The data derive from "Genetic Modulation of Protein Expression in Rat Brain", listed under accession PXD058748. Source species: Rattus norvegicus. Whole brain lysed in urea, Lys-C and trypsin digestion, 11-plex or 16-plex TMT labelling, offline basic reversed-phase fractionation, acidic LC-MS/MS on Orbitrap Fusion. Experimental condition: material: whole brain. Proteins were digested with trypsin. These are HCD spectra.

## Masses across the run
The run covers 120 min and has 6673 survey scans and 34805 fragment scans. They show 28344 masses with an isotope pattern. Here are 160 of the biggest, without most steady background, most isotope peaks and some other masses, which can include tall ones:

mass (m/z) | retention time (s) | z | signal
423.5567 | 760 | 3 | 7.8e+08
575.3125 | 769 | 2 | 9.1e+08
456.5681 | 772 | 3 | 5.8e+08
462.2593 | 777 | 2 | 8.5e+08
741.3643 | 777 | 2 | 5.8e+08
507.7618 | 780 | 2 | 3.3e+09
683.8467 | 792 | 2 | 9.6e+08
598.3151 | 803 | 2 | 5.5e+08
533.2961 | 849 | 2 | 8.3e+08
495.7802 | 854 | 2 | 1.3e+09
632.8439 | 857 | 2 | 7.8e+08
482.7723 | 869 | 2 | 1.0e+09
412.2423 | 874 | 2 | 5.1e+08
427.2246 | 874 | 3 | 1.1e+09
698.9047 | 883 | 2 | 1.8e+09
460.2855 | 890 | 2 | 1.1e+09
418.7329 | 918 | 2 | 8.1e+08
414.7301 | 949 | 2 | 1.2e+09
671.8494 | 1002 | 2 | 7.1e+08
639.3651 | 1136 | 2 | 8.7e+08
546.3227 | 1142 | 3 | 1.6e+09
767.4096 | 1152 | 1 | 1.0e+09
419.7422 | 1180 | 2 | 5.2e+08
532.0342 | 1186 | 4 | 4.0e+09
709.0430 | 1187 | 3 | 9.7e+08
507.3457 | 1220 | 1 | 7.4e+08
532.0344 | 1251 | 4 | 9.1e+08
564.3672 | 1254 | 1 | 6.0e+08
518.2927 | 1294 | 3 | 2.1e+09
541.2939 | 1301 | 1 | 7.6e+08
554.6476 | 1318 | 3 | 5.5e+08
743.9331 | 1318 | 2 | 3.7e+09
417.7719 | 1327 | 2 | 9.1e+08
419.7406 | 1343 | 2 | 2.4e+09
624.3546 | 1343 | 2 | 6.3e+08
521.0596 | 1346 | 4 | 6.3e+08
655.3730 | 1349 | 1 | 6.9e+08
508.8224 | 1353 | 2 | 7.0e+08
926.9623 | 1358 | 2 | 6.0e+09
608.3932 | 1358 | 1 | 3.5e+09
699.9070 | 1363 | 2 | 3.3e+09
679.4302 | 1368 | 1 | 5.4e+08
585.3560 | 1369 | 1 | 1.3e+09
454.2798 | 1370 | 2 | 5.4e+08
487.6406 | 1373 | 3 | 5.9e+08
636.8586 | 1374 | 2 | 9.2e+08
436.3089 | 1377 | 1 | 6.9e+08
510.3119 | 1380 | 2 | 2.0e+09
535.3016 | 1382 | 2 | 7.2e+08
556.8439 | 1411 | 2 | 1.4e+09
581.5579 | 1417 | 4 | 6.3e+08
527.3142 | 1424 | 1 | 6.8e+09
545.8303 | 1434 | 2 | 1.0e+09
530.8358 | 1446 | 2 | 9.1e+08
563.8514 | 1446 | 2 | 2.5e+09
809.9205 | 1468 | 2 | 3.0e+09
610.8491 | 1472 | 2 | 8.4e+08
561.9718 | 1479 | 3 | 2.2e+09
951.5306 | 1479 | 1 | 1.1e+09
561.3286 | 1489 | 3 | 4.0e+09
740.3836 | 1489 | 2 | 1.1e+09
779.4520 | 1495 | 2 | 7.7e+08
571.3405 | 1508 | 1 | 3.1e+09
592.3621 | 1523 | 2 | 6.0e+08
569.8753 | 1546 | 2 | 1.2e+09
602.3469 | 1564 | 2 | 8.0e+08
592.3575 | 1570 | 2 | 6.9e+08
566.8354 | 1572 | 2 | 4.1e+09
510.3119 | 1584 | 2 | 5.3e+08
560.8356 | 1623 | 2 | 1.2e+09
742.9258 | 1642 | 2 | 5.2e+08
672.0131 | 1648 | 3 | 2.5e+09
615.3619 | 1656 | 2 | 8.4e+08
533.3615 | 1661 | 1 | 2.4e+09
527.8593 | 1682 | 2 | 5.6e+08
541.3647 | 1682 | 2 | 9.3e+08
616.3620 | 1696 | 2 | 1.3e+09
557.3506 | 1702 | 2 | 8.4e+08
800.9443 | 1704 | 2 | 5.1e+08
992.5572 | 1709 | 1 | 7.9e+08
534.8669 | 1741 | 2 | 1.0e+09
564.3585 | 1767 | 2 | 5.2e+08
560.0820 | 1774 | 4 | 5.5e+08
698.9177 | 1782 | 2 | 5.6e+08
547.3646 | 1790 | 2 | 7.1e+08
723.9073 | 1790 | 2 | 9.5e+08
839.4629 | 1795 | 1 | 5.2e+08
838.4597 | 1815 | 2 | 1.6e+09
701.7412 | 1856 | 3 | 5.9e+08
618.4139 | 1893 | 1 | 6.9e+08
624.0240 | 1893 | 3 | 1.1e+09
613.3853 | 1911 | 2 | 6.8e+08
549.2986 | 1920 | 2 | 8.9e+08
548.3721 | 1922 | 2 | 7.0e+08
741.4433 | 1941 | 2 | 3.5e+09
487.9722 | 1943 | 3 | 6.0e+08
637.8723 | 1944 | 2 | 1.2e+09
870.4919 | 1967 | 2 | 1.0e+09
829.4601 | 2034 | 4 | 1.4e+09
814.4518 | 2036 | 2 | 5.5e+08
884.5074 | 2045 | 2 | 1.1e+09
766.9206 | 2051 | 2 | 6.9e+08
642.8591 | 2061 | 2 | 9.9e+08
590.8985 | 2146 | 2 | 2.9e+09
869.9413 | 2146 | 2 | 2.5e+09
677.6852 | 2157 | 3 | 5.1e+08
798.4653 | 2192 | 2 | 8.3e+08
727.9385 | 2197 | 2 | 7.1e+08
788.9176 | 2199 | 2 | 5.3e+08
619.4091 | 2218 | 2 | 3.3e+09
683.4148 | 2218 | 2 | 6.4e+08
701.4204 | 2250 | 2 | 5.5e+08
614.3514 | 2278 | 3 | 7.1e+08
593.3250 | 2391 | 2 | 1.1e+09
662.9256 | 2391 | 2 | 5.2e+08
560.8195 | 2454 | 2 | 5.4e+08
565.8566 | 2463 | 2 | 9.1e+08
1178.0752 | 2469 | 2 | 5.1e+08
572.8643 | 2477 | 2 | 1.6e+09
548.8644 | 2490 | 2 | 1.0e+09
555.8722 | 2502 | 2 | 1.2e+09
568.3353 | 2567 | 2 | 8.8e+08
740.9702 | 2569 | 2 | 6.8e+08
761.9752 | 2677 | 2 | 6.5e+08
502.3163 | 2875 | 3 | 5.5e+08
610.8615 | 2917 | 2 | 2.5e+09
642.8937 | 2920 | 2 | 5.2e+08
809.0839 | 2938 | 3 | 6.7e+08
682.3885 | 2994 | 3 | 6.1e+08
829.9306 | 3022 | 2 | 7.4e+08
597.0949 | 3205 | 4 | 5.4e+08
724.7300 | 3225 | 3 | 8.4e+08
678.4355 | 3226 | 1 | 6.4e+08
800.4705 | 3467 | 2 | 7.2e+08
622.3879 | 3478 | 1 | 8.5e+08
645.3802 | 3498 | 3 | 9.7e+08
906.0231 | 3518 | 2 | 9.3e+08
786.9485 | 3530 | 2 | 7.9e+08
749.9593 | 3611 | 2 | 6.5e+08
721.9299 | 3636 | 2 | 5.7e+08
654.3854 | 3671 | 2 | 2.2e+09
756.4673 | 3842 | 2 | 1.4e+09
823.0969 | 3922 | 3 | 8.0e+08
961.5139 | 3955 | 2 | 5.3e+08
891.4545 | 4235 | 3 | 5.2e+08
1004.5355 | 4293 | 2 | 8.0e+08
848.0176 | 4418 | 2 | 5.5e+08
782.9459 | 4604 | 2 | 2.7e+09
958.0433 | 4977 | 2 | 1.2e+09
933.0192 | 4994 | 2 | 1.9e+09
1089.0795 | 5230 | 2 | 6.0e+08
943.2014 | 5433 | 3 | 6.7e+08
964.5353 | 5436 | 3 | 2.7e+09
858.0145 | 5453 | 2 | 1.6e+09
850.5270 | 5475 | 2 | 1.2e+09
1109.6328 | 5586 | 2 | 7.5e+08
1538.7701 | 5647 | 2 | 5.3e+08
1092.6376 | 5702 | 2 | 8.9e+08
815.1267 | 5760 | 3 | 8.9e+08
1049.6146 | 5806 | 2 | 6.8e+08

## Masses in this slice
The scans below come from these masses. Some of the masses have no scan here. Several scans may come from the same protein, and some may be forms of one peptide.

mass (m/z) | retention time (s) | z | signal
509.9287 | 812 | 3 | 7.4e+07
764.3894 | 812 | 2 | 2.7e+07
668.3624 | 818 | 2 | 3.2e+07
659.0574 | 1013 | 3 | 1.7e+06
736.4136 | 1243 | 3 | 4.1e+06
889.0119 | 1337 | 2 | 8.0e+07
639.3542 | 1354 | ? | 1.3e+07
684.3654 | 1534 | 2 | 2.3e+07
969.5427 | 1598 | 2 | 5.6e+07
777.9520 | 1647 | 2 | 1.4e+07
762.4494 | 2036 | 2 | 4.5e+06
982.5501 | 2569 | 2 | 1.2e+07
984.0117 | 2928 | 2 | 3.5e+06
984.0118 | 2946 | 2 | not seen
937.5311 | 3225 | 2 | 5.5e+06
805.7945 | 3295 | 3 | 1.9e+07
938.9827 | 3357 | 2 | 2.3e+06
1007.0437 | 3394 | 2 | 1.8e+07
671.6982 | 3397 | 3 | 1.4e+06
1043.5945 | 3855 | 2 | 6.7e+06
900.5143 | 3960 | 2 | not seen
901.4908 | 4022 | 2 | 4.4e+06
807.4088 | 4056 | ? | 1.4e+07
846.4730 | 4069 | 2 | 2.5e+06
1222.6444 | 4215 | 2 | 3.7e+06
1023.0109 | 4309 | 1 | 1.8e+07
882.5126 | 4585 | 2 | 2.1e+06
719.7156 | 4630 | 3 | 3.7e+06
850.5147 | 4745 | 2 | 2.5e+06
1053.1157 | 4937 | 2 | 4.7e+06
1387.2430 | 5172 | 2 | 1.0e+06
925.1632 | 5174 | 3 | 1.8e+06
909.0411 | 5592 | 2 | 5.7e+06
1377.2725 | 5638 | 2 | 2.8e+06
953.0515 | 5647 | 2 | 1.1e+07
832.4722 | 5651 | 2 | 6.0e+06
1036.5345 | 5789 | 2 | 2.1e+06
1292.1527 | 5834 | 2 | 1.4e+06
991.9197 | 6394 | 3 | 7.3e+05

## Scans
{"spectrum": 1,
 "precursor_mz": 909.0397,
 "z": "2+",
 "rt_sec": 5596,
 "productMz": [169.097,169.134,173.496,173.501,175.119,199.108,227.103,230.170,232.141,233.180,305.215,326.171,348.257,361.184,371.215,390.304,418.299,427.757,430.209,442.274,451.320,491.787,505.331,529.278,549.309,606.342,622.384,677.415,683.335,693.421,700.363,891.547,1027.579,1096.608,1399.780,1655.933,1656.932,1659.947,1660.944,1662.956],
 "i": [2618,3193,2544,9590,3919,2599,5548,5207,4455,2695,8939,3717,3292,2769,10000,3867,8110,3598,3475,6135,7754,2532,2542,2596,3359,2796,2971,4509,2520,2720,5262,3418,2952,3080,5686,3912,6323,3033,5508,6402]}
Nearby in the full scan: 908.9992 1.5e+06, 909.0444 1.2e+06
First choice: [+304.2071]-LSTAITLLPLEEGR (99%)
What each peak is: y1 at 175.119, y2 at 232.141, y3 at 361.184, y6 at 700.363, y9 at 1027.579, y13 at 1399.780, b1 at 418.299, b2 at 505.331, b4 at 677.415, b6 at 891.547, y6-NH3 at 683.335, a1 at 390.304, cleaved tag at 305.215

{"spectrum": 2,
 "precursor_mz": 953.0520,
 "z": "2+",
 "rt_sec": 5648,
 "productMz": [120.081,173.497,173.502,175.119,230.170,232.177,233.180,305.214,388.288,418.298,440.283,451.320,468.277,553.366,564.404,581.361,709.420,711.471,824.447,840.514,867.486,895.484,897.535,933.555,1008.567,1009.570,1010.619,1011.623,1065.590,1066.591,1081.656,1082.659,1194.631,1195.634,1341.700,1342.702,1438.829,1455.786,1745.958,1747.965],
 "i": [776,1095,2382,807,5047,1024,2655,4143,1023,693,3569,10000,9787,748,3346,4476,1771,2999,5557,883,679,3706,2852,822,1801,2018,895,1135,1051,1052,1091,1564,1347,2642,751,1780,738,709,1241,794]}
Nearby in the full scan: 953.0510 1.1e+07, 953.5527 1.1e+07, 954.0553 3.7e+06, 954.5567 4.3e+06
First choice: [+304.2071]-YLQDALGEFIK[+304.2071] (99%)
What each peak is: y1 at 451.320, y2 at 564.404, y3 at 711.471, y4 at 840.514, y5 at 897.535, y6 at 1010.619, y7 at 1081.656, b1 at 468.277, b2 at 581.361, b3 at 709.420, b4 at 824.447, b5 at 895.484, b6 at 1008.567, b7 at 1065.590, b8 at 1194.631, b9 at 1341.700, a1 at 440.283, a2 at 553.366, a5 at 867.486, Imm-F at 120.081, cleaved tag at 305.214, b6 M+1 at 1009.570, y6 M+1 at 1011.623, b7 M+1 at 1066.591

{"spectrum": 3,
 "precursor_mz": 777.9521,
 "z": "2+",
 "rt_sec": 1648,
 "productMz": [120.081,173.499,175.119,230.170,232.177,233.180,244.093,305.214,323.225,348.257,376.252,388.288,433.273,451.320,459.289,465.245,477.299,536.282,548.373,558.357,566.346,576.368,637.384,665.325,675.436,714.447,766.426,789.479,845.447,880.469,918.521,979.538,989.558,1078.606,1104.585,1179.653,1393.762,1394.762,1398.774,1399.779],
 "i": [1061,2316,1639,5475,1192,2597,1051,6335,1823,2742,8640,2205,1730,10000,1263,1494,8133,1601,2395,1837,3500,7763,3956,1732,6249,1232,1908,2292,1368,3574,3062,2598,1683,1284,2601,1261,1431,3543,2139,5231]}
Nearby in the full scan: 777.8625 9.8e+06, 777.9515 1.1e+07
First choice: [+304.2071]-ATVVNEADK[+304.2071] (99%)
What each peak is: y1 at 451.320, y2 at 566.346, y3 at 637.384, y4 at 766.426, y5 at 880.469, y6 at 979.538, y7 at 1078.606, y8 at 1179.653, b1 at 376.252, b2 at 477.299, b3 at 576.368, b4 at 675.436, b5 at 789.479, b6 at 918.521, b7 at 989.558, b8 at 1104.585, b2-H2O at 459.289, b3-H2O at 558.357, a1 at 348.257, a3 at 548.373, internal NE at 244.093, cleaved tag at 305.214

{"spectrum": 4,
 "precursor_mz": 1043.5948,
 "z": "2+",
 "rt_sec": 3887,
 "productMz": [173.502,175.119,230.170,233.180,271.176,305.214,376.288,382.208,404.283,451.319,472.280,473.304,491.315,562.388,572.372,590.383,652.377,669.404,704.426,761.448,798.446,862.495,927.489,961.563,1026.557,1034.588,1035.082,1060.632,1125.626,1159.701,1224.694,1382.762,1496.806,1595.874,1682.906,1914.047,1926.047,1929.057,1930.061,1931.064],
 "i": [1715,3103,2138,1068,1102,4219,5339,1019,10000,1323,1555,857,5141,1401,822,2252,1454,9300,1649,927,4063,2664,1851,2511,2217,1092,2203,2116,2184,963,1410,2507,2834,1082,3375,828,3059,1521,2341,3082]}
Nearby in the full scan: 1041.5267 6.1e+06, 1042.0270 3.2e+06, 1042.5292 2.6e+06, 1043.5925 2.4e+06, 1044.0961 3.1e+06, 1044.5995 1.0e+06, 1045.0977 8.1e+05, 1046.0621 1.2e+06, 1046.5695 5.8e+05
First choice: [+304.2071]-VSVNGTVVVEEPVGQLR (99%)
What each peak is: y1 at 175.119, y6 at 669.404, y7 at 798.446, y8 at 927.489, y9 at 1026.557, y10 at 1125.626, y11 at 1224.694, y13 at 1382.762, y14 at 1496.806, y15 at 1595.874, y16 at 1682.906, b1 at 404.283, b2 at 491.315, b3 at 590.383, b4 at 704.426, b5 at 761.448, b6 at 862.495, b7 at 961.563, b8 at 1060.632, b9 at 1159.701, y2-NH3 at 271.176, y6-NH3 at 652.377, b2-H2O at 473.304, b3-H2O at 572.372, a1 at 376.288, a3 at 562.388, precursor-H2O 2+ at 1034.588, precursor-NH3 2+ at 1035.082, internal PVGQ at 382.208, cleaved tag at 305.214

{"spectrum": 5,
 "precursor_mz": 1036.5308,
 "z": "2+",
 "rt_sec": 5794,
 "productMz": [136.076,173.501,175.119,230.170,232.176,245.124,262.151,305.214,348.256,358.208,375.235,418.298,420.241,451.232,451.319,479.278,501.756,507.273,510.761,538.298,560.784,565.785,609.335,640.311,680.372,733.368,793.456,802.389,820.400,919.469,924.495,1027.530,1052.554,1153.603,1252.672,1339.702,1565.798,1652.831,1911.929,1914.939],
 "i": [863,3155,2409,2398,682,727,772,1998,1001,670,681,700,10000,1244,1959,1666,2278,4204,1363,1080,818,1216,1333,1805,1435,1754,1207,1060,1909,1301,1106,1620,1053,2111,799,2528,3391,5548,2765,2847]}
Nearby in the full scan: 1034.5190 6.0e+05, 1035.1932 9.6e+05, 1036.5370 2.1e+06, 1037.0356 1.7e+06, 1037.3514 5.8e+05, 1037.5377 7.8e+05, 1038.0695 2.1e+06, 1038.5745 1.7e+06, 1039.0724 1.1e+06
First choice: [+304.2071]-DSPESVTQMLAAYLSR (99%)
What each peak is: y1 at 175.119, y2 at 262.151, y3 at 375.235, y4 at 538.298, y5 at 609.335, y6 at 680.372, y7 at 793.456, y8 at 924.495, y9 at 1052.554, y10 at 1153.603, y11 at 1252.672, y12 at 1339.702, y14 at 1565.798, y15 at 1652.831, b1 at 420.241, b2 at 507.273, b4 at 733.368, b5 at 820.400, b6 at 919.469, y2-NH3 at 245.124, y3-NH3 at 358.208, b5-H2O at 802.389, a2 at 479.278, precursor-H2O 2+ at 1027.530, Imm-Y at 136.076, cleaved tag at 305.214

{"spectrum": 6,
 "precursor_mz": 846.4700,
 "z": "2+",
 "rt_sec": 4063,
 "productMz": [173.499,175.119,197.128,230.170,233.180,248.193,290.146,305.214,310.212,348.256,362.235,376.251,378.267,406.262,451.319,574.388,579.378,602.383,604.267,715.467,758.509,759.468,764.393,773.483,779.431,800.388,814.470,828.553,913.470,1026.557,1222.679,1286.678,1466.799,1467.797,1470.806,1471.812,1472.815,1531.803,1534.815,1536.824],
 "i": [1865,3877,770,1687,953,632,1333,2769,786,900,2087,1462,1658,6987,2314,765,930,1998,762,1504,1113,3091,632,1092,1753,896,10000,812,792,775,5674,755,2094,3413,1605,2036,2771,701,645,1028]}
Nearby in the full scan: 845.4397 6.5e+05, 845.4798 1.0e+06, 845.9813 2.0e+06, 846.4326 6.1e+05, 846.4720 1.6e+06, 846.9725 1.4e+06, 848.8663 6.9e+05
First choice: [+304.2071]-TPVLLM[+15.9949]LGQEDR (99%)
What each peak is: y1 at 175.119, y2 at 290.146, y5 at 604.267, y11 at 1286.678, b1 at 406.262, b3 at 602.383, b4 at 715.467, b5 at 828.553, y7-CH4SO at 800.388, y8-CH4SO at 913.470, y9-CH4SO at 1026.557, y11-CH4SO at 1222.679, a1 at 378.267, a3 at 574.388, precursor-CH4SO 2+ at 814.470, internal PVL at 310.212, cleaved tag at 305.214

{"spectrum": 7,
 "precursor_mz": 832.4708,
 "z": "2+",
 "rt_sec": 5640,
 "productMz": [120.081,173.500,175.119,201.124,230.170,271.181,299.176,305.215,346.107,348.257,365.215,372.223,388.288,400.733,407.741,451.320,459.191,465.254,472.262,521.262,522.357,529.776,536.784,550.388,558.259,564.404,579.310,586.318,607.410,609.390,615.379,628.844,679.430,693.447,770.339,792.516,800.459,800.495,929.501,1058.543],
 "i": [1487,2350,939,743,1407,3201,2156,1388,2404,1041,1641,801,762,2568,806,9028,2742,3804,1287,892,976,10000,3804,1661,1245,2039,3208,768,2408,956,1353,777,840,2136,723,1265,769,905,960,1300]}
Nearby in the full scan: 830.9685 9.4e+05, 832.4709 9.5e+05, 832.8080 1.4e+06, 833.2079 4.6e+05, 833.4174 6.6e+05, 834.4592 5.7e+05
First choice: [+42.0106]-MDGIVTEVAVGVK[+304.2071] (90%)
What each peak is: y1 at 451.320, y2 at 550.388, y3 at 607.410, b3 at 346.107, b4 at 459.191, b5 at 558.259, b7-H2O at 770.339, cleaved tag at 305.215

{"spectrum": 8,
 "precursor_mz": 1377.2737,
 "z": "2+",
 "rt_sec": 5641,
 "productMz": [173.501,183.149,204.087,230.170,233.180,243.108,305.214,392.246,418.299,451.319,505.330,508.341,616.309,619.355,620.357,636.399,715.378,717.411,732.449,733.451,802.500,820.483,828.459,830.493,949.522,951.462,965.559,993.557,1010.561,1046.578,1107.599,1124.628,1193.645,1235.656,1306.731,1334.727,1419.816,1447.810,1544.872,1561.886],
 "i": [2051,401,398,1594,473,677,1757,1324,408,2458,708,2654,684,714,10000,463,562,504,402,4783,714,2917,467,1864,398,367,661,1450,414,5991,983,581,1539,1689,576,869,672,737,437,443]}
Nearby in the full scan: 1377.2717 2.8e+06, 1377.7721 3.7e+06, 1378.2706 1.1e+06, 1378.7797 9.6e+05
First choice: [+304.2071]-SLDPLYNQVLLFPESPQGK[+304.2071] (99%)
What each peak is: y1 at 451.319, y2 at 508.341, y3 at 636.399, y4 at 733.451, y5 at 820.483, y6 at 949.522, y7 at 1046.578, y8 at 1193.645, y9 at 1306.731, y10 at 1419.816, b1 at 392.246, b2 at 505.330, b3 at 620.357, b4 at 717.411, b5 at 830.493, b6 at 993.557, b7 at 1107.599, b8 at 1235.656, b9 at 1334.727, b10 at 1447.810, y15-NH3 2+ at 1010.561, a5 at 802.500, a6 at 965.559, internal NQ at 243.108, internal PLYNQ at 616.309, internal PLYNQV at 715.378, cleaved tag at 305.214

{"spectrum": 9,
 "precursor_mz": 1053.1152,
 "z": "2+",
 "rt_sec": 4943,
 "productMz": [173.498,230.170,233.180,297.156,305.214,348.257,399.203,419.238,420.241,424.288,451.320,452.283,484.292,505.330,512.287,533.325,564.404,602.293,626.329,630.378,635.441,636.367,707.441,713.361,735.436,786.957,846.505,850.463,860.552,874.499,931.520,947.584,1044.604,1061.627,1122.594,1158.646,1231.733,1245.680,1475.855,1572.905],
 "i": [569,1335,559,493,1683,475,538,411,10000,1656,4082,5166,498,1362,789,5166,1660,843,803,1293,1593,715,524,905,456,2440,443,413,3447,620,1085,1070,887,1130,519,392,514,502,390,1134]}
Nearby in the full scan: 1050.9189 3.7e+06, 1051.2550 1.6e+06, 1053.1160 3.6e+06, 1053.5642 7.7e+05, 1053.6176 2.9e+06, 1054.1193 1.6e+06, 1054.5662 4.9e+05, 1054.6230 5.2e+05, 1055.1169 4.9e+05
First choice: [+304.2071]-DLPPFGINSPQALK[+304.2071] (99%)
What each peak is: y1 at 451.320, y2 at 564.404, y3 at 635.441, y5 at 860.552, y6 at 947.584, y7 at 1061.627, y9 at 1231.733, y11 at 1475.855, y12 at 1572.905, y12 2+ at 786.957, b1 at 420.241, b2 at 533.325, b3 at 630.378, b5 at 874.499, b6 at 931.520, b7 at 1044.604, b8 at 1158.646, b9 at 1245.680, a2 at 505.330, a5 at 846.505, internal PQA at 297.156, internal PPFG at 399.203, internal PPFGI at 512.287, internal PPFGIN at 626.329, cleaved tag at 305.214

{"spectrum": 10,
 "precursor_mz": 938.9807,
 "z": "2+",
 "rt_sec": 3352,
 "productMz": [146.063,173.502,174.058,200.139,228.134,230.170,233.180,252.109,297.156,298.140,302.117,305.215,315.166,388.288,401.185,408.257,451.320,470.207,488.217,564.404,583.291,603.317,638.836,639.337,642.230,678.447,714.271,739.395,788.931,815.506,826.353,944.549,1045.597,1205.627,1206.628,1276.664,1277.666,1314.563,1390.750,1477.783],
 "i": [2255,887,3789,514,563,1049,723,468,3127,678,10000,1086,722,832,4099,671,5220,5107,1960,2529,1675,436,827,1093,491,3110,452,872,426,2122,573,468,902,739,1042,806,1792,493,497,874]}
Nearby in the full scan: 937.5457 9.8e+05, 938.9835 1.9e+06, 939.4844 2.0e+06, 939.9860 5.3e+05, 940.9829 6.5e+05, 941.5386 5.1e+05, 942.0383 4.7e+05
First choice: [+42.0106]-MQVSIAC[+57.0215]TEHNLK[+304.2071] (99%)
What each peak is: y1 at 451.320, y2 at 564.404, y3 at 678.447, y4 at 815.506, y5 at 944.549, y6 at 1045.597, y7 at 1205.627, y7 2+ at 603.317, y8 at 1276.664, y8 2+ at 638.836, b1 at 174.058, b2 at 302.117, b3 at 401.185, b4 at 488.217, b4-H2O at 470.207, b5-H2O at 583.291, a1 at 146.063, internal QV-CO at 200.139, internal QV at 228.134, internal HN at 252.109, internal QVS-H2O at 297.156, internal QVS at 315.166, cleaved tag at 305.215, y8 2+ M+1 at 639.337, y7 M+1 at 1206.628

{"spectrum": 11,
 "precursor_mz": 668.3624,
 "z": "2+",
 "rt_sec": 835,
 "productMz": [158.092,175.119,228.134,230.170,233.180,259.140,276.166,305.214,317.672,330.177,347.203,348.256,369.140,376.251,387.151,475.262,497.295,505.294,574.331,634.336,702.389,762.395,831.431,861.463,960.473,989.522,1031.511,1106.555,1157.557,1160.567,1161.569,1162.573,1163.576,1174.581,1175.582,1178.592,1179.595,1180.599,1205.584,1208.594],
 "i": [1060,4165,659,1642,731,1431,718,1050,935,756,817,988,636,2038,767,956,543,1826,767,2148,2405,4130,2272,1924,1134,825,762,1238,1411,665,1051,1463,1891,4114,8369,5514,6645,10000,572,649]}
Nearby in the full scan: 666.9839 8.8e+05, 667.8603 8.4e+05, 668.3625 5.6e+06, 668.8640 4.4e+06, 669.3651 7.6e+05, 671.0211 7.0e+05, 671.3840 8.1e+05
First choice: [+304.2071]-AEEQVQATR (99%)
What each peak is: y1 at 175.119, y2 at 276.166, y3 at 347.203, y4 at 475.262, y5 at 574.331, y6 at 702.389, y7 at 831.431, y8 at 960.473, b1 at 376.251, b2 at 505.294, b3 at 634.336, b4 at 762.395, b5 at 861.463, b6 at 989.522, y1-NH3 at 158.092, y2-NH3 at 259.140, y3-NH3 at 330.177, a1 at 348.256, internal EEQ-H2O at 369.140, internal EEQ at 387.151, cleaved tag at 305.214

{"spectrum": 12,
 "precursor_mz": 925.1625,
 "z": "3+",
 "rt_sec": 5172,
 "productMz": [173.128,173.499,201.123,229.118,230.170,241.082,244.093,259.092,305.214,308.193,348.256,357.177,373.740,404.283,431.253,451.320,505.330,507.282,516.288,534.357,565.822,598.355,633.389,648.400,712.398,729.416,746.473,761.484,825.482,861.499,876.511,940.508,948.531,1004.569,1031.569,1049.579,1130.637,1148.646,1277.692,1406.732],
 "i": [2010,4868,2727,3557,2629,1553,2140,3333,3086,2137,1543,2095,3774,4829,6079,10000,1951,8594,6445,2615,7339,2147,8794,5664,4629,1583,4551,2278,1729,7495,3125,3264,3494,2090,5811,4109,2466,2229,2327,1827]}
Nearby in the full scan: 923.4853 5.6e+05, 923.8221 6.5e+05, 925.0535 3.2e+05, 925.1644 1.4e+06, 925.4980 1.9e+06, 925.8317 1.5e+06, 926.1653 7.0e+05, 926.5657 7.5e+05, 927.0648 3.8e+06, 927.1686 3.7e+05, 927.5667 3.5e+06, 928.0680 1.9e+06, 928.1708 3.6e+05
First choice: [+304.2071]-VTQLDSTVEEVSLQDINM[+15.9949]K[+304.2071] (99%)
What each peak is: y1 at 451.320, y2 at 598.355, y3 at 712.398, y4 at 825.482, y5 at 940.508, b1 at 404.283, b2 at 505.330, b3 at 633.389, b4 at 746.473, b5 at 861.499, b6 at 948.531, b7 at 1049.579, b8 at 1148.646, b9 at 1277.692, b10 at 1406.732, y2-CH4SO at 534.357, y3-CH4SO at 648.400, y4-CH4SO at 761.484, y5-CH4SO at 876.511, y6-CH4SO at 1004.569, b7-H2O at 1031.569, b8-H2O at 1130.637, internal TV-CO at 173.128, internal TV at 201.123, internal LD at 229.118, internal EE-H2O at 241.082, internal QD at 244.093, internal EE at 259.092, internal QLD at 357.177, cleaved tag at 305.214

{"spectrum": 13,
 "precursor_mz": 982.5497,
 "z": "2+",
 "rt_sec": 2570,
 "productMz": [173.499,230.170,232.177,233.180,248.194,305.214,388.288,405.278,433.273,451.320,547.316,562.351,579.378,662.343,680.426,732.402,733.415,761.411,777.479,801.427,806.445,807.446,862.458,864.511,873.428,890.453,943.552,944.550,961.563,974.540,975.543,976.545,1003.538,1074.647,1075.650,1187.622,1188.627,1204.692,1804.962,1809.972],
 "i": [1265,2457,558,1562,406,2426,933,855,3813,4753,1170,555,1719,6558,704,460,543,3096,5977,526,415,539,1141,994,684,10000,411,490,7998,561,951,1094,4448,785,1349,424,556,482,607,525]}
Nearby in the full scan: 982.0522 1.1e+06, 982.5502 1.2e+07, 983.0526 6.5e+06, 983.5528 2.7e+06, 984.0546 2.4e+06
First choice: [+304.2071]-QNDVEIPSPTQK[+304.2071] (99%)
What each peak is: y1 at 451.320, y2 at 579.378, y3 at 680.426, y4 at 777.479, y5 at 864.511, y6 at 961.563, y7 at 1074.647, b1 at 433.273, b2 at 547.316, b3 at 662.343, b4 at 761.411, b5 at 890.453, b6 at 1003.538, b8 at 1187.622, y2-NH3 at 562.351, y6-H2O at 943.552, b5-NH3 at 873.428, a1 at 405.278, a4 at 733.415, a5 at 862.458, a6 at 975.543, cleaved tag at 305.214, y6-H2O M+1 at 944.550, a6 M+1 at 976.545, b8 M+1 at 1188.627

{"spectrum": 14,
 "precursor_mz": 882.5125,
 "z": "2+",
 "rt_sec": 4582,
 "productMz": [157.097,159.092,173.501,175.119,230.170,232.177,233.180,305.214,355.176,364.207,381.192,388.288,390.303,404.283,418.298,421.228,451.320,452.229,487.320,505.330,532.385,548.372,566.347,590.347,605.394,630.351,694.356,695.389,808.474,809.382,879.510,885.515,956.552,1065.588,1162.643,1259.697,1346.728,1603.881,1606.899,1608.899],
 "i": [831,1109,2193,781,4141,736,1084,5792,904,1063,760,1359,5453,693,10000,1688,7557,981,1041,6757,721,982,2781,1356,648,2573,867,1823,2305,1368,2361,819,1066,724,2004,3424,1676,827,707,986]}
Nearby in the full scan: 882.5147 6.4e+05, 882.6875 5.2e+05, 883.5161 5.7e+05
First choice: [+304.2071]-ISPPWALEDK[+304.2071] (99%)
What each peak is: y1 at 451.320, y2 at 566.347, y3 at 695.389, y4 at 808.474, y5 at 879.510, y6 at 1065.588, y7 at 1162.643, y8 at 1259.697, y8 2+ at 630.351, y9 at 1346.728, b1 at 418.298, b2 at 505.330, b5 at 885.515, b6 at 956.552, b2-H2O at 487.320, a1 at 390.303, internal PWA at 355.176, internal PPW at 381.192, internal PPWA at 452.229, internal PPWALE at 694.356, Imm-W at 159.092, cleaved tag at 305.214

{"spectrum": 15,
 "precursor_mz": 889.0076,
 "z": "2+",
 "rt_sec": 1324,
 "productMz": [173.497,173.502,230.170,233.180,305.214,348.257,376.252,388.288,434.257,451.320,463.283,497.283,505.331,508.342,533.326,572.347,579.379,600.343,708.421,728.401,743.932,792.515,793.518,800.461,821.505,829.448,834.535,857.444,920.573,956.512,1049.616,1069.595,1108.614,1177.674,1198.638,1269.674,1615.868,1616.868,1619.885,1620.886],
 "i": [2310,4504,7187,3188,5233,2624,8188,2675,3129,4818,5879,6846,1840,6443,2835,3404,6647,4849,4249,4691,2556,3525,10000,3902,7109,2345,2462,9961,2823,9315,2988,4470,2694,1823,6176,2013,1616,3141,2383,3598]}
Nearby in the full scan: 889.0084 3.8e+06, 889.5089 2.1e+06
First choice: [+304.2071]-ASHQEVLEAGK[+304.2071] (99%)
What each peak is: y1 at 451.320, y2 at 508.342, y3 at 579.379, y4 at 708.421, y5 at 821.505, y6 at 920.573, y7 at 1049.616, y8 at 1177.674, b1 at 376.252, b2 at 463.283, b3 at 600.343, b4 at 728.401, b5 at 857.444, b6 at 956.512, b7 at 1069.595, b8 at 1198.638, b9 at 1269.674, a1 at 348.257, a3 at 572.347, a5 at 829.448, cleaved tag at 305.214

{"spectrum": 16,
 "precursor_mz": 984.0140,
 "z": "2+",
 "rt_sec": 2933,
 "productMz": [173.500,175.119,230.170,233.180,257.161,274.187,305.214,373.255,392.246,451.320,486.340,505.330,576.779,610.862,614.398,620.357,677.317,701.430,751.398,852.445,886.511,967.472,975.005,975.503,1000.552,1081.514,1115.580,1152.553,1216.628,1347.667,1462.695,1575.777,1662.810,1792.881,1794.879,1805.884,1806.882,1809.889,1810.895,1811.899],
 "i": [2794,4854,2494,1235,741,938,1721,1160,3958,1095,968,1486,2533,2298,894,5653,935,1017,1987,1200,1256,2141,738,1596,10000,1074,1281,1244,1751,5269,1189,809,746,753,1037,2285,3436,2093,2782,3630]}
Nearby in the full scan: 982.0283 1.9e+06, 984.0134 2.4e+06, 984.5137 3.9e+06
First choice: [+304.2071]-SLDMTDNANSQLVVR (99%)
What each peak is: y1 at 175.119, y2 at 274.187, y3 at 373.255, y4 at 486.340, y5 at 614.398, y6 at 701.430, y8 at 886.511, y9 at 1000.552, y10 at 1115.580, y11 at 1216.628, y12 at 1347.667, y13 at 1462.695, y14 at 1575.777, b1 at 392.246, b2 at 505.330, b3 at 620.357, b4 at 751.398, b5 at 852.445, b6 at 967.472, b7 at 1081.514, b8 at 1152.553, y2-NH3 at 257.161, precursor-H2O 2+ at 975.005, precursor-NH3 2+ at 975.503, cleaved tag at 305.214

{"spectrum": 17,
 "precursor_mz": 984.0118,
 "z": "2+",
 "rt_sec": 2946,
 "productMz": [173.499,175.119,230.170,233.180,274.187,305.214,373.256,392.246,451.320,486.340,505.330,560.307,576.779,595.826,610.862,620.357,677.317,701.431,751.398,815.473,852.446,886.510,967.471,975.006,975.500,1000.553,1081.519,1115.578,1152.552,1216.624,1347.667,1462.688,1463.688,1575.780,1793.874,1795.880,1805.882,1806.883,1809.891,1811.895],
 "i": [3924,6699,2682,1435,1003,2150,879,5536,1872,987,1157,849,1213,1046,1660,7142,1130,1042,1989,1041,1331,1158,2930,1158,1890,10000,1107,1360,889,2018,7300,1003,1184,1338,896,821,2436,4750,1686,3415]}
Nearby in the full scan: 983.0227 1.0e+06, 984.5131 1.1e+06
The same precursor as scan 16 and at about the same time. The peaks in common include scan 16's y6, y8, y9, y10, y11, y12, y13 and y14.
First choice: [+304.2071]-SLDMTDNANSQLVVR (99%)
What each peak is: y1 at 175.119, y2 at 274.187, y3 at 373.256, y4 at 486.340, y6 at 701.431, y7 at 815.473, y8 at 886.510, y9 at 1000.553, y10 at 1115.578, y11 at 1216.624, y12 at 1347.667, y13 at 1462.688, y14 at 1575.780, b1 at 392.246, b2 at 505.330, b3 at 620.357, b4 at 751.398, b5 at 852.446, b6 at 967.471, b7 at 1081.519, b8 at 1152.552, b11-H2O at 1463.688, precursor-H2O 2+ at 975.006, precursor-NH3 2+ at 975.500, cleaved tag at 305.214

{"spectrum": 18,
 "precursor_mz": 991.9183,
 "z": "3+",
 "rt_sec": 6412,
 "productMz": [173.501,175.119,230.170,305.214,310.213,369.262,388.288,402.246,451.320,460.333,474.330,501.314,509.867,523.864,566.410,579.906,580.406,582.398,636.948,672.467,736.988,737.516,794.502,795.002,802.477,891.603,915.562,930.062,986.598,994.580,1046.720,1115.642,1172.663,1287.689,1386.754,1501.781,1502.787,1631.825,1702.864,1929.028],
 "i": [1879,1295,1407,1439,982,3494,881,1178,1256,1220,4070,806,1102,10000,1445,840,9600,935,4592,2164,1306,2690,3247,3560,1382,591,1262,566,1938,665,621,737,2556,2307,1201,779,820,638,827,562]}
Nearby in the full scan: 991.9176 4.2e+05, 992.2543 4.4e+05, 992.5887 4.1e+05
First choice: [+304.2071]-K[+304.2071]PLVIIAEDVDGEALSTLVLNR (99%)
What each peak is: y1 at 175.119, y3 at 402.246, y4 at 501.314, y7 at 802.477, y8 at 915.562, y9 at 986.598, y10 at 1115.642, y11 at 1172.663, y12 at 1287.689, y13 at 1386.754, y14 at 1501.781, b1 at 737.516, b1 2+ at 369.262, b3 2+ at 474.330, b4 at 1046.720, b4 2+ at 523.864, b5 2+ at 580.406, b6 2+ at 636.948, b7 2+ at 672.467, b8 2+ at 736.988, b9 2+ at 794.502, b12 2+ at 930.062, b13 2+ at 994.580, internal PLV at 310.213, cleaved tag at 305.214, b9 2+ M+1 at 795.002, y14 M+1 at 1502.787

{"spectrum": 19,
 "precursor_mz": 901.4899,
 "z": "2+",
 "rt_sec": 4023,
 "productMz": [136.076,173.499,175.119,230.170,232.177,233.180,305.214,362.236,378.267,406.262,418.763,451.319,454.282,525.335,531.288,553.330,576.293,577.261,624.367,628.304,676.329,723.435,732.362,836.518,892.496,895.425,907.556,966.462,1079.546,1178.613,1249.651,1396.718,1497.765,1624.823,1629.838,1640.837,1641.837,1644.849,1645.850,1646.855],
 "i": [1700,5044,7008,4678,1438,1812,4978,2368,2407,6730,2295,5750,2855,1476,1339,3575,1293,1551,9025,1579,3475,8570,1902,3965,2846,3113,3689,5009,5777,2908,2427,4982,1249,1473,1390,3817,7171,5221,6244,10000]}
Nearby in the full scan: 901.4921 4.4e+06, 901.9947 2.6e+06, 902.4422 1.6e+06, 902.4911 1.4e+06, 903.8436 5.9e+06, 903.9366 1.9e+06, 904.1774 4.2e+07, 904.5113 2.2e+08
First choice: [+304.2071]-TFAVLAYSNVQER (99%)
What each peak is: y1 at 175.119, y4 at 531.288, y6 at 732.362, y7 at 895.425, y8 at 966.462, y9 at 1079.546, y10 at 1178.613, y11 at 1249.651, y12 at 1396.718, b1 at 406.262, b2 at 553.330, b3 at 624.367, b4 at 723.435, b5 at 836.518, b6 at 907.556, y5-NH3 at 628.304, a1 at 378.267, a2 at 525.335, Imm-Y at 136.076, cleaved tag at 305.214

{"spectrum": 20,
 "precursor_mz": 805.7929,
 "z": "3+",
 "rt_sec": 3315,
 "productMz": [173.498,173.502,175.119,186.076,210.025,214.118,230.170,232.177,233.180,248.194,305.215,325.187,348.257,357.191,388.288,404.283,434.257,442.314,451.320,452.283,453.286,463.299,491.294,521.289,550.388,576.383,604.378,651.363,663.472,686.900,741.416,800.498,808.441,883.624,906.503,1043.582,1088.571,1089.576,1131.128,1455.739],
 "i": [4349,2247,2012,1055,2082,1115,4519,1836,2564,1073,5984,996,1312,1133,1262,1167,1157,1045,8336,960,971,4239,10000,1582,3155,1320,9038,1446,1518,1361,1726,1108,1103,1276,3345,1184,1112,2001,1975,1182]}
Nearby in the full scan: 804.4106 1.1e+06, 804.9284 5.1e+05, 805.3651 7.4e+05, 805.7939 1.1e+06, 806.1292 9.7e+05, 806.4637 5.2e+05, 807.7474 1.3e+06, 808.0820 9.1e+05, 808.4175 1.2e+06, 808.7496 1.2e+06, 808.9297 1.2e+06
First choice: [+304.2071]-WLPVQDSGTEDK[+304.2071]K[+304.2071] (99%)
What each peak is: y1 at 451.320, y2 at 883.624, y2 2+ at 442.314, y7 2+ at 686.900, y9 2+ at 808.441, y11 2+ at 906.503, b1 at 491.294, b2 at 604.378, b4 at 800.498, b6 at 1043.582, a1 at 463.299, a2 at 576.383, internal PVQ at 325.187, cleaved tag at 305.215

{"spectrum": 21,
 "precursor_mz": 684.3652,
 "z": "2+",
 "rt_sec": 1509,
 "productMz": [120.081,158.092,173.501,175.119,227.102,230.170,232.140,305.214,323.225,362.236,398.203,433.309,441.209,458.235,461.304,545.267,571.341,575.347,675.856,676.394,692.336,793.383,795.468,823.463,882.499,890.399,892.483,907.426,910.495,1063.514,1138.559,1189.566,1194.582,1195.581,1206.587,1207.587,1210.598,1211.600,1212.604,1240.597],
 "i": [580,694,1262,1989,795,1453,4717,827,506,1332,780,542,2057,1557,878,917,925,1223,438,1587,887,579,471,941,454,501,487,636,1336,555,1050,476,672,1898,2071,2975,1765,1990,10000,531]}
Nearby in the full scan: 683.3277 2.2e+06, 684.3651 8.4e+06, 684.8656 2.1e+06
First choice: [+304.2071]-GVNTFSPEGR (99%)
What each peak is: y1 at 175.119, y2 at 232.140, y4 at 458.235, y5 at 545.267, y6 at 692.336, y7 at 793.383, y8 at 907.426, b1 at 362.236, b2 at 461.304, b3 at 575.347, b4 at 676.394, b5 at 823.463, b6 at 910.495, y1-NH3 at 158.092, y4-NH3 at 441.209, y8-NH3 at 890.399, b6-H2O at 892.483, a2 at 433.309, a5 at 795.468, a6 at 882.499, precursor-NH3 2+ at 675.856, internal PE at 227.102, Imm-F at 120.081, cleaved tag at 305.214

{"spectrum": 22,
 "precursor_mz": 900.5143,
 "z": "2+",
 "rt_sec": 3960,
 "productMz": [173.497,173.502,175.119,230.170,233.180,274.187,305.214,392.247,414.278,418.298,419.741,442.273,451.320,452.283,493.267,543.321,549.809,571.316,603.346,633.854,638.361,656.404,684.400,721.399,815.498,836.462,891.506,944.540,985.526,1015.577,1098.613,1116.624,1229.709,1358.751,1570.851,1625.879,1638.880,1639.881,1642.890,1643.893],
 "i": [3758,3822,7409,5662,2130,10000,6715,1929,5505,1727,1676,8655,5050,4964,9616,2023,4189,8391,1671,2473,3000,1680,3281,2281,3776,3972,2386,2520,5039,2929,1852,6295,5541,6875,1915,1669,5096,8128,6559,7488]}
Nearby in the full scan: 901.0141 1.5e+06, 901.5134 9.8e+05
First choice: [+304.2071]-HEITAEIVSLEVR (99%)
What each peak is: y1 at 175.119, y2 at 274.187, y5 at 603.346, y7 at 815.498, y8 at 944.540, y9 at 1015.577, y10 at 1116.624, y11 at 1229.709, y12 at 1358.751, b1 at 442.273, b2 at 571.316, b3 at 684.400, b6 at 985.526, b6 2+ at 493.267, b7 at 1098.613, b7 2+ at 549.809, b9-H2O 2+ at 633.854, a1 at 414.278, a2 at 543.321, a3 at 656.404, precursor-H2O 2+ at 891.506, cleaved tag at 305.214

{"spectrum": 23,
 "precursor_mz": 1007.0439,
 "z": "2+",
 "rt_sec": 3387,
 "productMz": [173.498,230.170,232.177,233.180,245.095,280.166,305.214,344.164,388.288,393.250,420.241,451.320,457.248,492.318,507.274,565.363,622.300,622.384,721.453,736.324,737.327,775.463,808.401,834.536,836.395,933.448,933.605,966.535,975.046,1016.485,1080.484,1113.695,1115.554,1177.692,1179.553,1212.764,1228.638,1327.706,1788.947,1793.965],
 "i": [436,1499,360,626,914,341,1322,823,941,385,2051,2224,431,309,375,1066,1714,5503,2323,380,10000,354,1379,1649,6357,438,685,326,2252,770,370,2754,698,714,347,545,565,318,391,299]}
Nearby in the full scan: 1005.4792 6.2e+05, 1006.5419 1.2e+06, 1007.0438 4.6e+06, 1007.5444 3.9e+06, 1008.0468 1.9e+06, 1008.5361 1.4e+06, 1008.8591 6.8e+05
First choice: [+304.2071]-DSDDVPM[+15.9949]VLVGNK[+304.2071] (99%)
What each peak is: y1 at 451.320, y2 at 565.363, y3 at 622.384, y4 at 721.453, y5 at 834.536, y6 at 933.605, y8 at 1177.692, b1 at 420.241, b2 at 507.274, b3 at 622.300, b4 at 737.327, b5 at 836.395, b6 at 933.448, b7 at 1080.484, b8 at 1179.553, y8-CH4SO at 1113.695, y9-CH4SO at 1212.764, b7-CH4SO at 1016.485, b8-CH4SO at 1115.554, b9-CH4SO at 1228.638, b10-CH4SO at 1327.706, a5 at 808.401, precursor-CH4SO 2+ at 975.046, internal PM[+15.9949] at 245.095, internal VPM[+15.9949] at 344.164, internal PM[+15.9949]VL at 457.248, cleaved tag at 305.214

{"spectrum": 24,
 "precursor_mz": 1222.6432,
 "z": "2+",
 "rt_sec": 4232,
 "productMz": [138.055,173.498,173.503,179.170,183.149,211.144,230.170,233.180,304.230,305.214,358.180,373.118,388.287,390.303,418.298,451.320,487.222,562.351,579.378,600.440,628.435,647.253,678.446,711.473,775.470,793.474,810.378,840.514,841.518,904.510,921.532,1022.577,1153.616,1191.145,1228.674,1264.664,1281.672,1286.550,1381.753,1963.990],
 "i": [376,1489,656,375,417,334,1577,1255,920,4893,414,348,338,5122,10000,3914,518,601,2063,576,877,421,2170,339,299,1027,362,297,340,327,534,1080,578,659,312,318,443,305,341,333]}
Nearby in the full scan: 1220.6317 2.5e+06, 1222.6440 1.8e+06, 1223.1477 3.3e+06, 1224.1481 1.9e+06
First choice: [+304.2071]-LPLM[+15.9949]EC[+57.0215]VQMTQDVQK[+304.2071] (99%)
What each peak is: y1 at 451.320, y2 at 579.378, y3 at 678.446, y4 at 793.474, y5 at 921.532, y6 at 1022.577, y7 at 1153.616, y8 at 1281.672, b1 at 418.298, b3 at 628.435, b4 at 775.470, b5 at 904.510, y2-NH3 at 562.351, b4-CH4SO at 711.473, b5-CH4SO at 840.514, a1 at 390.303, a3 at 600.440, internal PL-CO at 183.149, internal PL at 211.144, internal PLM[+15.9949] at 358.180, internal PLM[+15.9949]E at 487.222, internal PLM[+15.9949]EC[+57.0215] at 647.253, cleaved tag at 305.214

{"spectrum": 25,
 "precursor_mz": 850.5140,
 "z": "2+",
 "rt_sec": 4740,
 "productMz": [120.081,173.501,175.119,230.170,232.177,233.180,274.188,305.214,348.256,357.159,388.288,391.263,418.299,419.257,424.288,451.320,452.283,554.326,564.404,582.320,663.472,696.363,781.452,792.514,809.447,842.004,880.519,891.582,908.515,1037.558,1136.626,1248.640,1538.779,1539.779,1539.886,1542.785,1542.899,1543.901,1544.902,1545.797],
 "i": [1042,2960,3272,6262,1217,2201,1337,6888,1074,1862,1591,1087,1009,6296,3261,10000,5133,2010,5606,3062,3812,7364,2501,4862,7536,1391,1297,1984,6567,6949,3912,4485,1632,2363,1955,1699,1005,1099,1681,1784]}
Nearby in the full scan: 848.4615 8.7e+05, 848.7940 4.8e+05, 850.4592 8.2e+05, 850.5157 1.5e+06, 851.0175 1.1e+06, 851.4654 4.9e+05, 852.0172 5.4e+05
First choice: [+304.2071]-NYNLVEVLK[+304.2071] (99%)
What each peak is: y1 at 451.320, y2 at 564.404, y3 at 663.472, y4 at 792.514, y5 at 891.582, b1 at 419.257, b2 at 582.320, b3 at 696.363, b4 at 809.447, b5 at 908.515, b6 at 1037.558, b7 at 1136.626, a1 at 391.263, a2 at 554.326, a4 at 781.452, a5 at 880.519, precursor-NH3 2+ at 842.004, cleaved tag at 305.214

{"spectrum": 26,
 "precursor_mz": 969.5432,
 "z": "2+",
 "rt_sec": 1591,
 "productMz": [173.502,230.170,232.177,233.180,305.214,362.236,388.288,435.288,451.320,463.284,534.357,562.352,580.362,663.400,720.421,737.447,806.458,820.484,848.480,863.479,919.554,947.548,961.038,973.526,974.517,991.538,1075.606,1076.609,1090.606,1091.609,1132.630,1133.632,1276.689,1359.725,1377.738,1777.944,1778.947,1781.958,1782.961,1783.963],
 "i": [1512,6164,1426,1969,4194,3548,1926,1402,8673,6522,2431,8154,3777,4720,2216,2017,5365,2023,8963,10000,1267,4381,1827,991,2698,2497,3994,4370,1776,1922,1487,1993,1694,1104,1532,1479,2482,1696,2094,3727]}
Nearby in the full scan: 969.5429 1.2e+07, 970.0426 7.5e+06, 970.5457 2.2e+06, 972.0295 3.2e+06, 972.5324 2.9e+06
First choice: [+304.2071]-GTVTGQVQGPEEK[+304.2071] (99%)
What each peak is: y1 at 451.320, y2 at 580.362, y4 at 806.458, y5 at 863.479, y6 at 991.538, y7 at 1090.606, b1 at 362.236, b2 at 463.284, b3 at 562.352, b4 at 663.400, b5 at 720.421, b6 at 848.480, b7 at 947.548, b8 at 1075.606, b9 at 1132.630, y6-H2O at 973.526, y6-NH3 at 974.517, a2 at 435.288, a3 at 534.357, a6 at 820.484, a7 at 919.554, precursor-NH3 2+ at 961.038, cleaved tag at 305.214, b8 M+1 at 1076.609, y7 M+1 at 1091.609, b9 M+1 at 1133.632

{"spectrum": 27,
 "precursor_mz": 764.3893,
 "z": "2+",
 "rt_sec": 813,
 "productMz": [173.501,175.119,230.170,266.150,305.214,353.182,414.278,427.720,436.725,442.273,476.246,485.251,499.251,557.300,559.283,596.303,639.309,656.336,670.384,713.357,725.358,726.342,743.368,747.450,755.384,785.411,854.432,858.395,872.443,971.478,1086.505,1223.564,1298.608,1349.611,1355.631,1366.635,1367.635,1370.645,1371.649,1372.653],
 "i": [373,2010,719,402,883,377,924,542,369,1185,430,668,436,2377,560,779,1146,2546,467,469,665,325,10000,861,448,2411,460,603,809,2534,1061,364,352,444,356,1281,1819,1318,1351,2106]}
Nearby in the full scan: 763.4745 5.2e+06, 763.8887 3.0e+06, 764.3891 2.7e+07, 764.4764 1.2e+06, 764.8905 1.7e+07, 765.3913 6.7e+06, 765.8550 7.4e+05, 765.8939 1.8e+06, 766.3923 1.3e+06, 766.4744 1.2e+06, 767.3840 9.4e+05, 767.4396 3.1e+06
First choice: [+304.2071]-HDIDSPPASER (99%)
What each peak is: y1 at 175.119, y5 at 559.283, y6 at 656.336, y7 at 743.368, y8 at 858.395, y9 at 971.478, y10 at 1086.505, b1 at 442.273, b2 at 557.300, b3 at 670.384, b4 at 785.411, b5 at 872.443, b5 2+ at 436.725, b6 2+ at 485.251, y6-NH3 at 639.309, y7-H2O at 725.358, y7-NH3 at 726.342, b5-H2O at 854.432, b5-H2O 2+ at 427.720, b6-H2O 2+ at 476.246, a1 at 414.278, precursor-H2O 2+ at 755.384, internal PPA at 266.150, internal SPPA at 353.182, cleaved tag at 305.214

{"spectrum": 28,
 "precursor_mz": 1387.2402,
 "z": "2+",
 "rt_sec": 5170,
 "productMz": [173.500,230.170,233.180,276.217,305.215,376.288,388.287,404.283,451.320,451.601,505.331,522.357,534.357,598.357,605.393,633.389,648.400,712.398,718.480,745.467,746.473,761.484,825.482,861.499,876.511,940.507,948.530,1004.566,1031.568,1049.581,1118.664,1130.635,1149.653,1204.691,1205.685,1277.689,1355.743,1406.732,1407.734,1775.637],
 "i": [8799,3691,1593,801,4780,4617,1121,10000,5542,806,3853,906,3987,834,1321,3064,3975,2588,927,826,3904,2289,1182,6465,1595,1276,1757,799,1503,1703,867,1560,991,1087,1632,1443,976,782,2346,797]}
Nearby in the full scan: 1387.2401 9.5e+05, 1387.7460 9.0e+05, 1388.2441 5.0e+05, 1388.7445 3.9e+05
The same neutral mass as scan 12, in a different charge state and at about the same time. The peaks in common include scan 12's b7, b9, b10, y1, y2, y3, y4 and y5.
First choice: [+304.2071]-VTQLDSTVEEVSLQDINM[+15.9949]K[+304.2071] (99%)
What each peak is: y1 at 451.320, y2 at 598.357, y3 at 712.398, y4 at 825.482, y5 at 940.507, b1 at 404.283, b2 at 505.331, b3 at 633.389, b4 at 746.473, b5 at 861.499, b6 at 948.530, b7 at 1049.581, b9 at 1277.689, b10 at 1406.732, y2-CH4SO at 534.357, y3-CH4SO at 648.400, y4-CH4SO at 761.484, y5-CH4SO at 876.511, y6-CH4SO at 1004.566, y8-CH4SO at 1204.691, b7-H2O at 1031.568, b8-H2O at 1130.635, a1 at 376.288, a3 at 605.393, a4 at 718.480, cleaved tag at 305.215

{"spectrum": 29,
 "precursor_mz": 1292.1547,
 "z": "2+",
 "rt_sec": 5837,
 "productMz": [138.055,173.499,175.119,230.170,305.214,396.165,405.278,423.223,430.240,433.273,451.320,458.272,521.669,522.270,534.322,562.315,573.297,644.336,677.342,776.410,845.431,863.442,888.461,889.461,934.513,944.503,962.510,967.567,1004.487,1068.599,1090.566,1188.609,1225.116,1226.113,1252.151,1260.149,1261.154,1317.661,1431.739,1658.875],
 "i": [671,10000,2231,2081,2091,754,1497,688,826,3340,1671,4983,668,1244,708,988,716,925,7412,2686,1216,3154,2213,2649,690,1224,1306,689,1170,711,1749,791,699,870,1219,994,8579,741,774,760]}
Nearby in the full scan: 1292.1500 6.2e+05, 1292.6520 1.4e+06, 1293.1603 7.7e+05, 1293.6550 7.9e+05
First choice: [+304.2071]-QEDVSVQLEALDIMADM[+15.9949]LSR (90%)
What each peak is: y1 at 175.119, y4 at 522.270, b1 at 433.273, b2 at 562.315, b3 at 677.342, b4 at 776.410, b5 at 863.442, b6 at 962.510, b7 at 1090.566, y4-CH4SO at 458.272, y5-CH4SO at 573.297, y6-CH4SO at 644.336, y8-CH4SO at 888.461, b5-H2O at 845.431, b6-H2O at 944.503, a1 at 405.278, a2 at 534.322, a6 at 934.513, precursor-CH4SO 2+ at 1260.149, cleaved tag at 305.214

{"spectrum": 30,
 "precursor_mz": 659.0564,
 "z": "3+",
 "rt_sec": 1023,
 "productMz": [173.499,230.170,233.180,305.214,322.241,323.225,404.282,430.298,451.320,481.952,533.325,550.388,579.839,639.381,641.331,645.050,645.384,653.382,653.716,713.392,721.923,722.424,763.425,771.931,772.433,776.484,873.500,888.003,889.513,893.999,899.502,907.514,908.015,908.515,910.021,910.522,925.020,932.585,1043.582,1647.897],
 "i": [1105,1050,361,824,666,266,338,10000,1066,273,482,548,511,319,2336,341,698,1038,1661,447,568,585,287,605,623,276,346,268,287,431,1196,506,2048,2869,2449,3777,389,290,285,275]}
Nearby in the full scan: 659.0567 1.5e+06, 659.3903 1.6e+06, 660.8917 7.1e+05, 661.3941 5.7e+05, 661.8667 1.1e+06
First choice: [+304.2071]-VEQRPERPEVK[+304.2071] (90%)
What each peak is: y1 at 451.320, y2 at 550.388, y4 at 776.484, y5 at 932.585, y7 2+ at 579.839, y9 2+ at 721.923, b1 at 404.282, b2 at 533.325, b6 at 1043.582, b9 2+ at 713.392, precursor-NH3 3+ at 653.382, cleaved tag at 305.214, precursor-NH3 3+ M+1 at 653.716, y9 2+ M+1 at 722.424

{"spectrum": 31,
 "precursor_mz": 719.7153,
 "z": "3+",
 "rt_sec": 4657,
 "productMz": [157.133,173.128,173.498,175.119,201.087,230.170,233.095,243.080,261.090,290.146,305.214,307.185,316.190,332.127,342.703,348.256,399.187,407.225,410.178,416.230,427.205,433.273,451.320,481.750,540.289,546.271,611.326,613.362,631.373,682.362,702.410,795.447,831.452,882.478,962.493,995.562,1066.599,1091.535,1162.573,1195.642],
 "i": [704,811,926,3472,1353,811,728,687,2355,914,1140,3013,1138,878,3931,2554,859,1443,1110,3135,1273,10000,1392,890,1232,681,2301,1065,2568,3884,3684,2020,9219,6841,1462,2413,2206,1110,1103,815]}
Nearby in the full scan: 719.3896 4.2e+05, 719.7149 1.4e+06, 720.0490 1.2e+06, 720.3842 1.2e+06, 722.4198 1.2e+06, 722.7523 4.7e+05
First choice: [+304.2071]-QPTAEMEAISLAALHDR (99%)
What each peak is: y1 at 175.119, y2 at 290.146, y3 at 427.205, y4 at 540.289, y5 at 611.326, y6 at 682.362, y7 at 795.447, y8 at 882.478, y9 at 995.562, y10 at 1066.599, y11 at 1195.642, b1 at 433.273, b3 at 631.373, b4 at 702.410, b5 at 831.452, b6 at 962.493, b7 at 1091.535, b8 at 1162.573, y3-NH3 at 410.178, b3-H2O at 613.362, internal AE at 201.087, internal EM-CO at 233.095, internal EM-H2O at 243.080, internal EM at 261.090, internal AEM at 332.127, internal PTAE at 399.187, cleaved tag at 305.214

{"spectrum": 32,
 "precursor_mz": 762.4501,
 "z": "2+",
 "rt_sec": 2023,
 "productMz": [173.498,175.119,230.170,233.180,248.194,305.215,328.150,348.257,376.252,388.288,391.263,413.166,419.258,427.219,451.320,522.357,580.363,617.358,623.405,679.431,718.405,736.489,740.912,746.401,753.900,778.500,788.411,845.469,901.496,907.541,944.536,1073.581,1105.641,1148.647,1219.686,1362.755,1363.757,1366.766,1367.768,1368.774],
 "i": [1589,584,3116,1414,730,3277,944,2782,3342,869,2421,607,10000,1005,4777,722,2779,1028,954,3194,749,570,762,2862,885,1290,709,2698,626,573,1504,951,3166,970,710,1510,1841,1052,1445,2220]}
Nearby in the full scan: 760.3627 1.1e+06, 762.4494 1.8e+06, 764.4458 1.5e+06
First choice: [+304.2071]-NPTEVVEK[+304.2071] (99%)
What each peak is: y1 at 451.320, y2 at 580.363, y3 at 679.431, y4 at 778.500, y5 at 907.541, y7 at 1105.641, b1 at 419.258, b3 at 617.358, b4 at 746.401, b5 at 845.469, b6 at 944.536, b7 at 1073.581, a1 at 391.263, a4 at 718.405, internal PTE at 328.150, internal PTEV at 427.219, cleaved tag at 305.215

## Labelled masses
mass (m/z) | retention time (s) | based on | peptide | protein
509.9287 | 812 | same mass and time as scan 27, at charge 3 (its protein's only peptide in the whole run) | [+304.2071]-HDIDSPPASER | Frrs1l (rests on one peptide)
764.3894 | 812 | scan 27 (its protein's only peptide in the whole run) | [+304.2071]-HDIDSPPASER | Frrs1l (rests on one peptide)
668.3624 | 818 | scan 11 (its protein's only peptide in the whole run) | [+304.2071]-AEEQVQATR | Tax1bp1 (rests on one peptide)
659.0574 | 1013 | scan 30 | [+304.2071]-VEQRPERPEVK[+304.2071] | Plekha6
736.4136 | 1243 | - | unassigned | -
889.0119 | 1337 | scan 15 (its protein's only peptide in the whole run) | [+304.2071]-ASHQEVLEAGK[+304.2071] | Pnp (rests on one peptide)
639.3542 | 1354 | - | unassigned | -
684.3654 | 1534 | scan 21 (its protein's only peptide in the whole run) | [+304.2071]-GVNTFSPEGR | Psma5 (rests on one peptide)
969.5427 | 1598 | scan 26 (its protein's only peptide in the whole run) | [+304.2071]-GTVTGQVQGPEEK[+304.2071] | Acyp2 (rests on one peptide)
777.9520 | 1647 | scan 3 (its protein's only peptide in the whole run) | [+304.2071]-ATVVNEADK[+304.2071] | Anpep (rests on one peptide)
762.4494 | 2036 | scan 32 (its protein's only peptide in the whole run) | [+304.2071]-NPTEVVEK[+304.2071] | Atxn1l (rests on one peptide)
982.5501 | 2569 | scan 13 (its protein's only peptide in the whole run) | [+304.2071]-QNDVEIPSPTQK[+304.2071] | Pde4b (rests on one peptide)
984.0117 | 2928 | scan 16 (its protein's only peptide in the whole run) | [+304.2071]-SLDMTDNANSQLVVR | Arhgef7 (rests on one peptide)
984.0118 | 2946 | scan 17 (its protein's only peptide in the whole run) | [+304.2071]-SLDMTDNANSQLVVR | Arhgef7 (rests on one peptide)
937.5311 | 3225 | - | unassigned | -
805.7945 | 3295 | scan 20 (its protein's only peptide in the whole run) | [+304.2071]-WLPVQDSGTEDK[+304.2071]K[+304.2071] | Spcs1 (rests on one peptide)
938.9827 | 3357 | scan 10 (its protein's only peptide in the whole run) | [+42.0106]-MQVSIAC[+57.0215]TEHNLK[+304.2071] | Kcnab1 (rests on one peptide)
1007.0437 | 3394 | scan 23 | [+304.2071]-DSDDVPM[+15.9949]VLVGNK[+304.2071] | Hras (or a close relative)
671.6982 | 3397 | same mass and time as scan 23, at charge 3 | [+304.2071]-DSDDVPM[+15.9949]VLVGNK[+304.2071] | Hras (or a close relative)
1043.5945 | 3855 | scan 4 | [+304.2071]-VSVNGTVVVEEPVGQLR | Pfas
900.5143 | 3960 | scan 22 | [+304.2071]-HEITAEIVSLEVR | Stxbp5l
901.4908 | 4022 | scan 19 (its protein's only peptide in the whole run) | [+304.2071]-TFAVLAYSNVQER | Crbn (rests on one peptide)
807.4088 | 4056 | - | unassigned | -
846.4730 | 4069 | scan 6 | [+304.2071]-TPVLLM[+15.9949]LGQEDR | Apeh
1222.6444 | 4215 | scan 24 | [+304.2071]-LPLM[+15.9949]EC[+57.0215]VQMTQDVQK[+304.2071] | Pfkp
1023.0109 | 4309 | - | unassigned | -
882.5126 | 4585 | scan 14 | [+304.2071]-ISPPWALEDK[+304.2071] | Plekha6
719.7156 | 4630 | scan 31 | [+304.2071]-QPTAEMEAISLAALHDR | Pfas
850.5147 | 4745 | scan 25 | [+304.2071]-NYNLVEVLK[+304.2071] | Serpind1
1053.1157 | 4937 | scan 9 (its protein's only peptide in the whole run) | [+304.2071]-DLPPFGINSPQALK[+304.2071] | Rapgef2 (rests on one peptide)
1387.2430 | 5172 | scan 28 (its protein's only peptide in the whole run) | [+304.2071]-VTQLDSTVEEVSLQDINM[+15.9949]K[+304.2071] | Wasf3 (rests on one peptide)
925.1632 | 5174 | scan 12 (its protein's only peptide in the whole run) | [+304.2071]-VTQLDSTVEEVSLQDINM[+15.9949]K[+304.2071] | Wasf3 (rests on one peptide)
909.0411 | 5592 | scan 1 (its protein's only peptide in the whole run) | [+304.2071]-LSTAITLLPLEEGR | Phldb1 (rests on one peptide)
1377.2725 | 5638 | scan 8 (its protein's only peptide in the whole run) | [+304.2071]-SLDPLYNQVLLFPESPQGK[+304.2071] | Rims4 (rests on one peptide)
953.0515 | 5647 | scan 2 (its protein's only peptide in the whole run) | [+304.2071]-YLQDALGEFIK[+304.2071] | Dab2ip (rests on one peptide)
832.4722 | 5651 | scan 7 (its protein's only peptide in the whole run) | [+42.0106]-MDGIVTEVAVGVK[+304.2071] | Ptbp2 (rests on one peptide)
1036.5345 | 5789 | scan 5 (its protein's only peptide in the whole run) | [+304.2071]-DSPESVTQMLAAYLSR | Arhgap32 (rests on one peptide)
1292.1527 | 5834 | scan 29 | [+304.2071]-QEDVSVQLEALDIMADM[+15.9949]LSR | Cand1
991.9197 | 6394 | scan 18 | [+304.2071]-K[+304.2071]PLVIIAEDVDGEALSTLVLNR | Hspd1

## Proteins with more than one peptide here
- Scans 4 and 31: 2 peptides of Phosphoribosylformylglycinamidine synthase (Pfas, D4AB17). These scans cover residues 132-148 and 991-1007 of its 1337 residues.
- Scans 14 and 30: 2 peptides of Pleckstrin homology domain containing A6 (Plekha6, A0A8I6AI30). These scans cover residues 217-227 and 381-390 of its 1171 residues.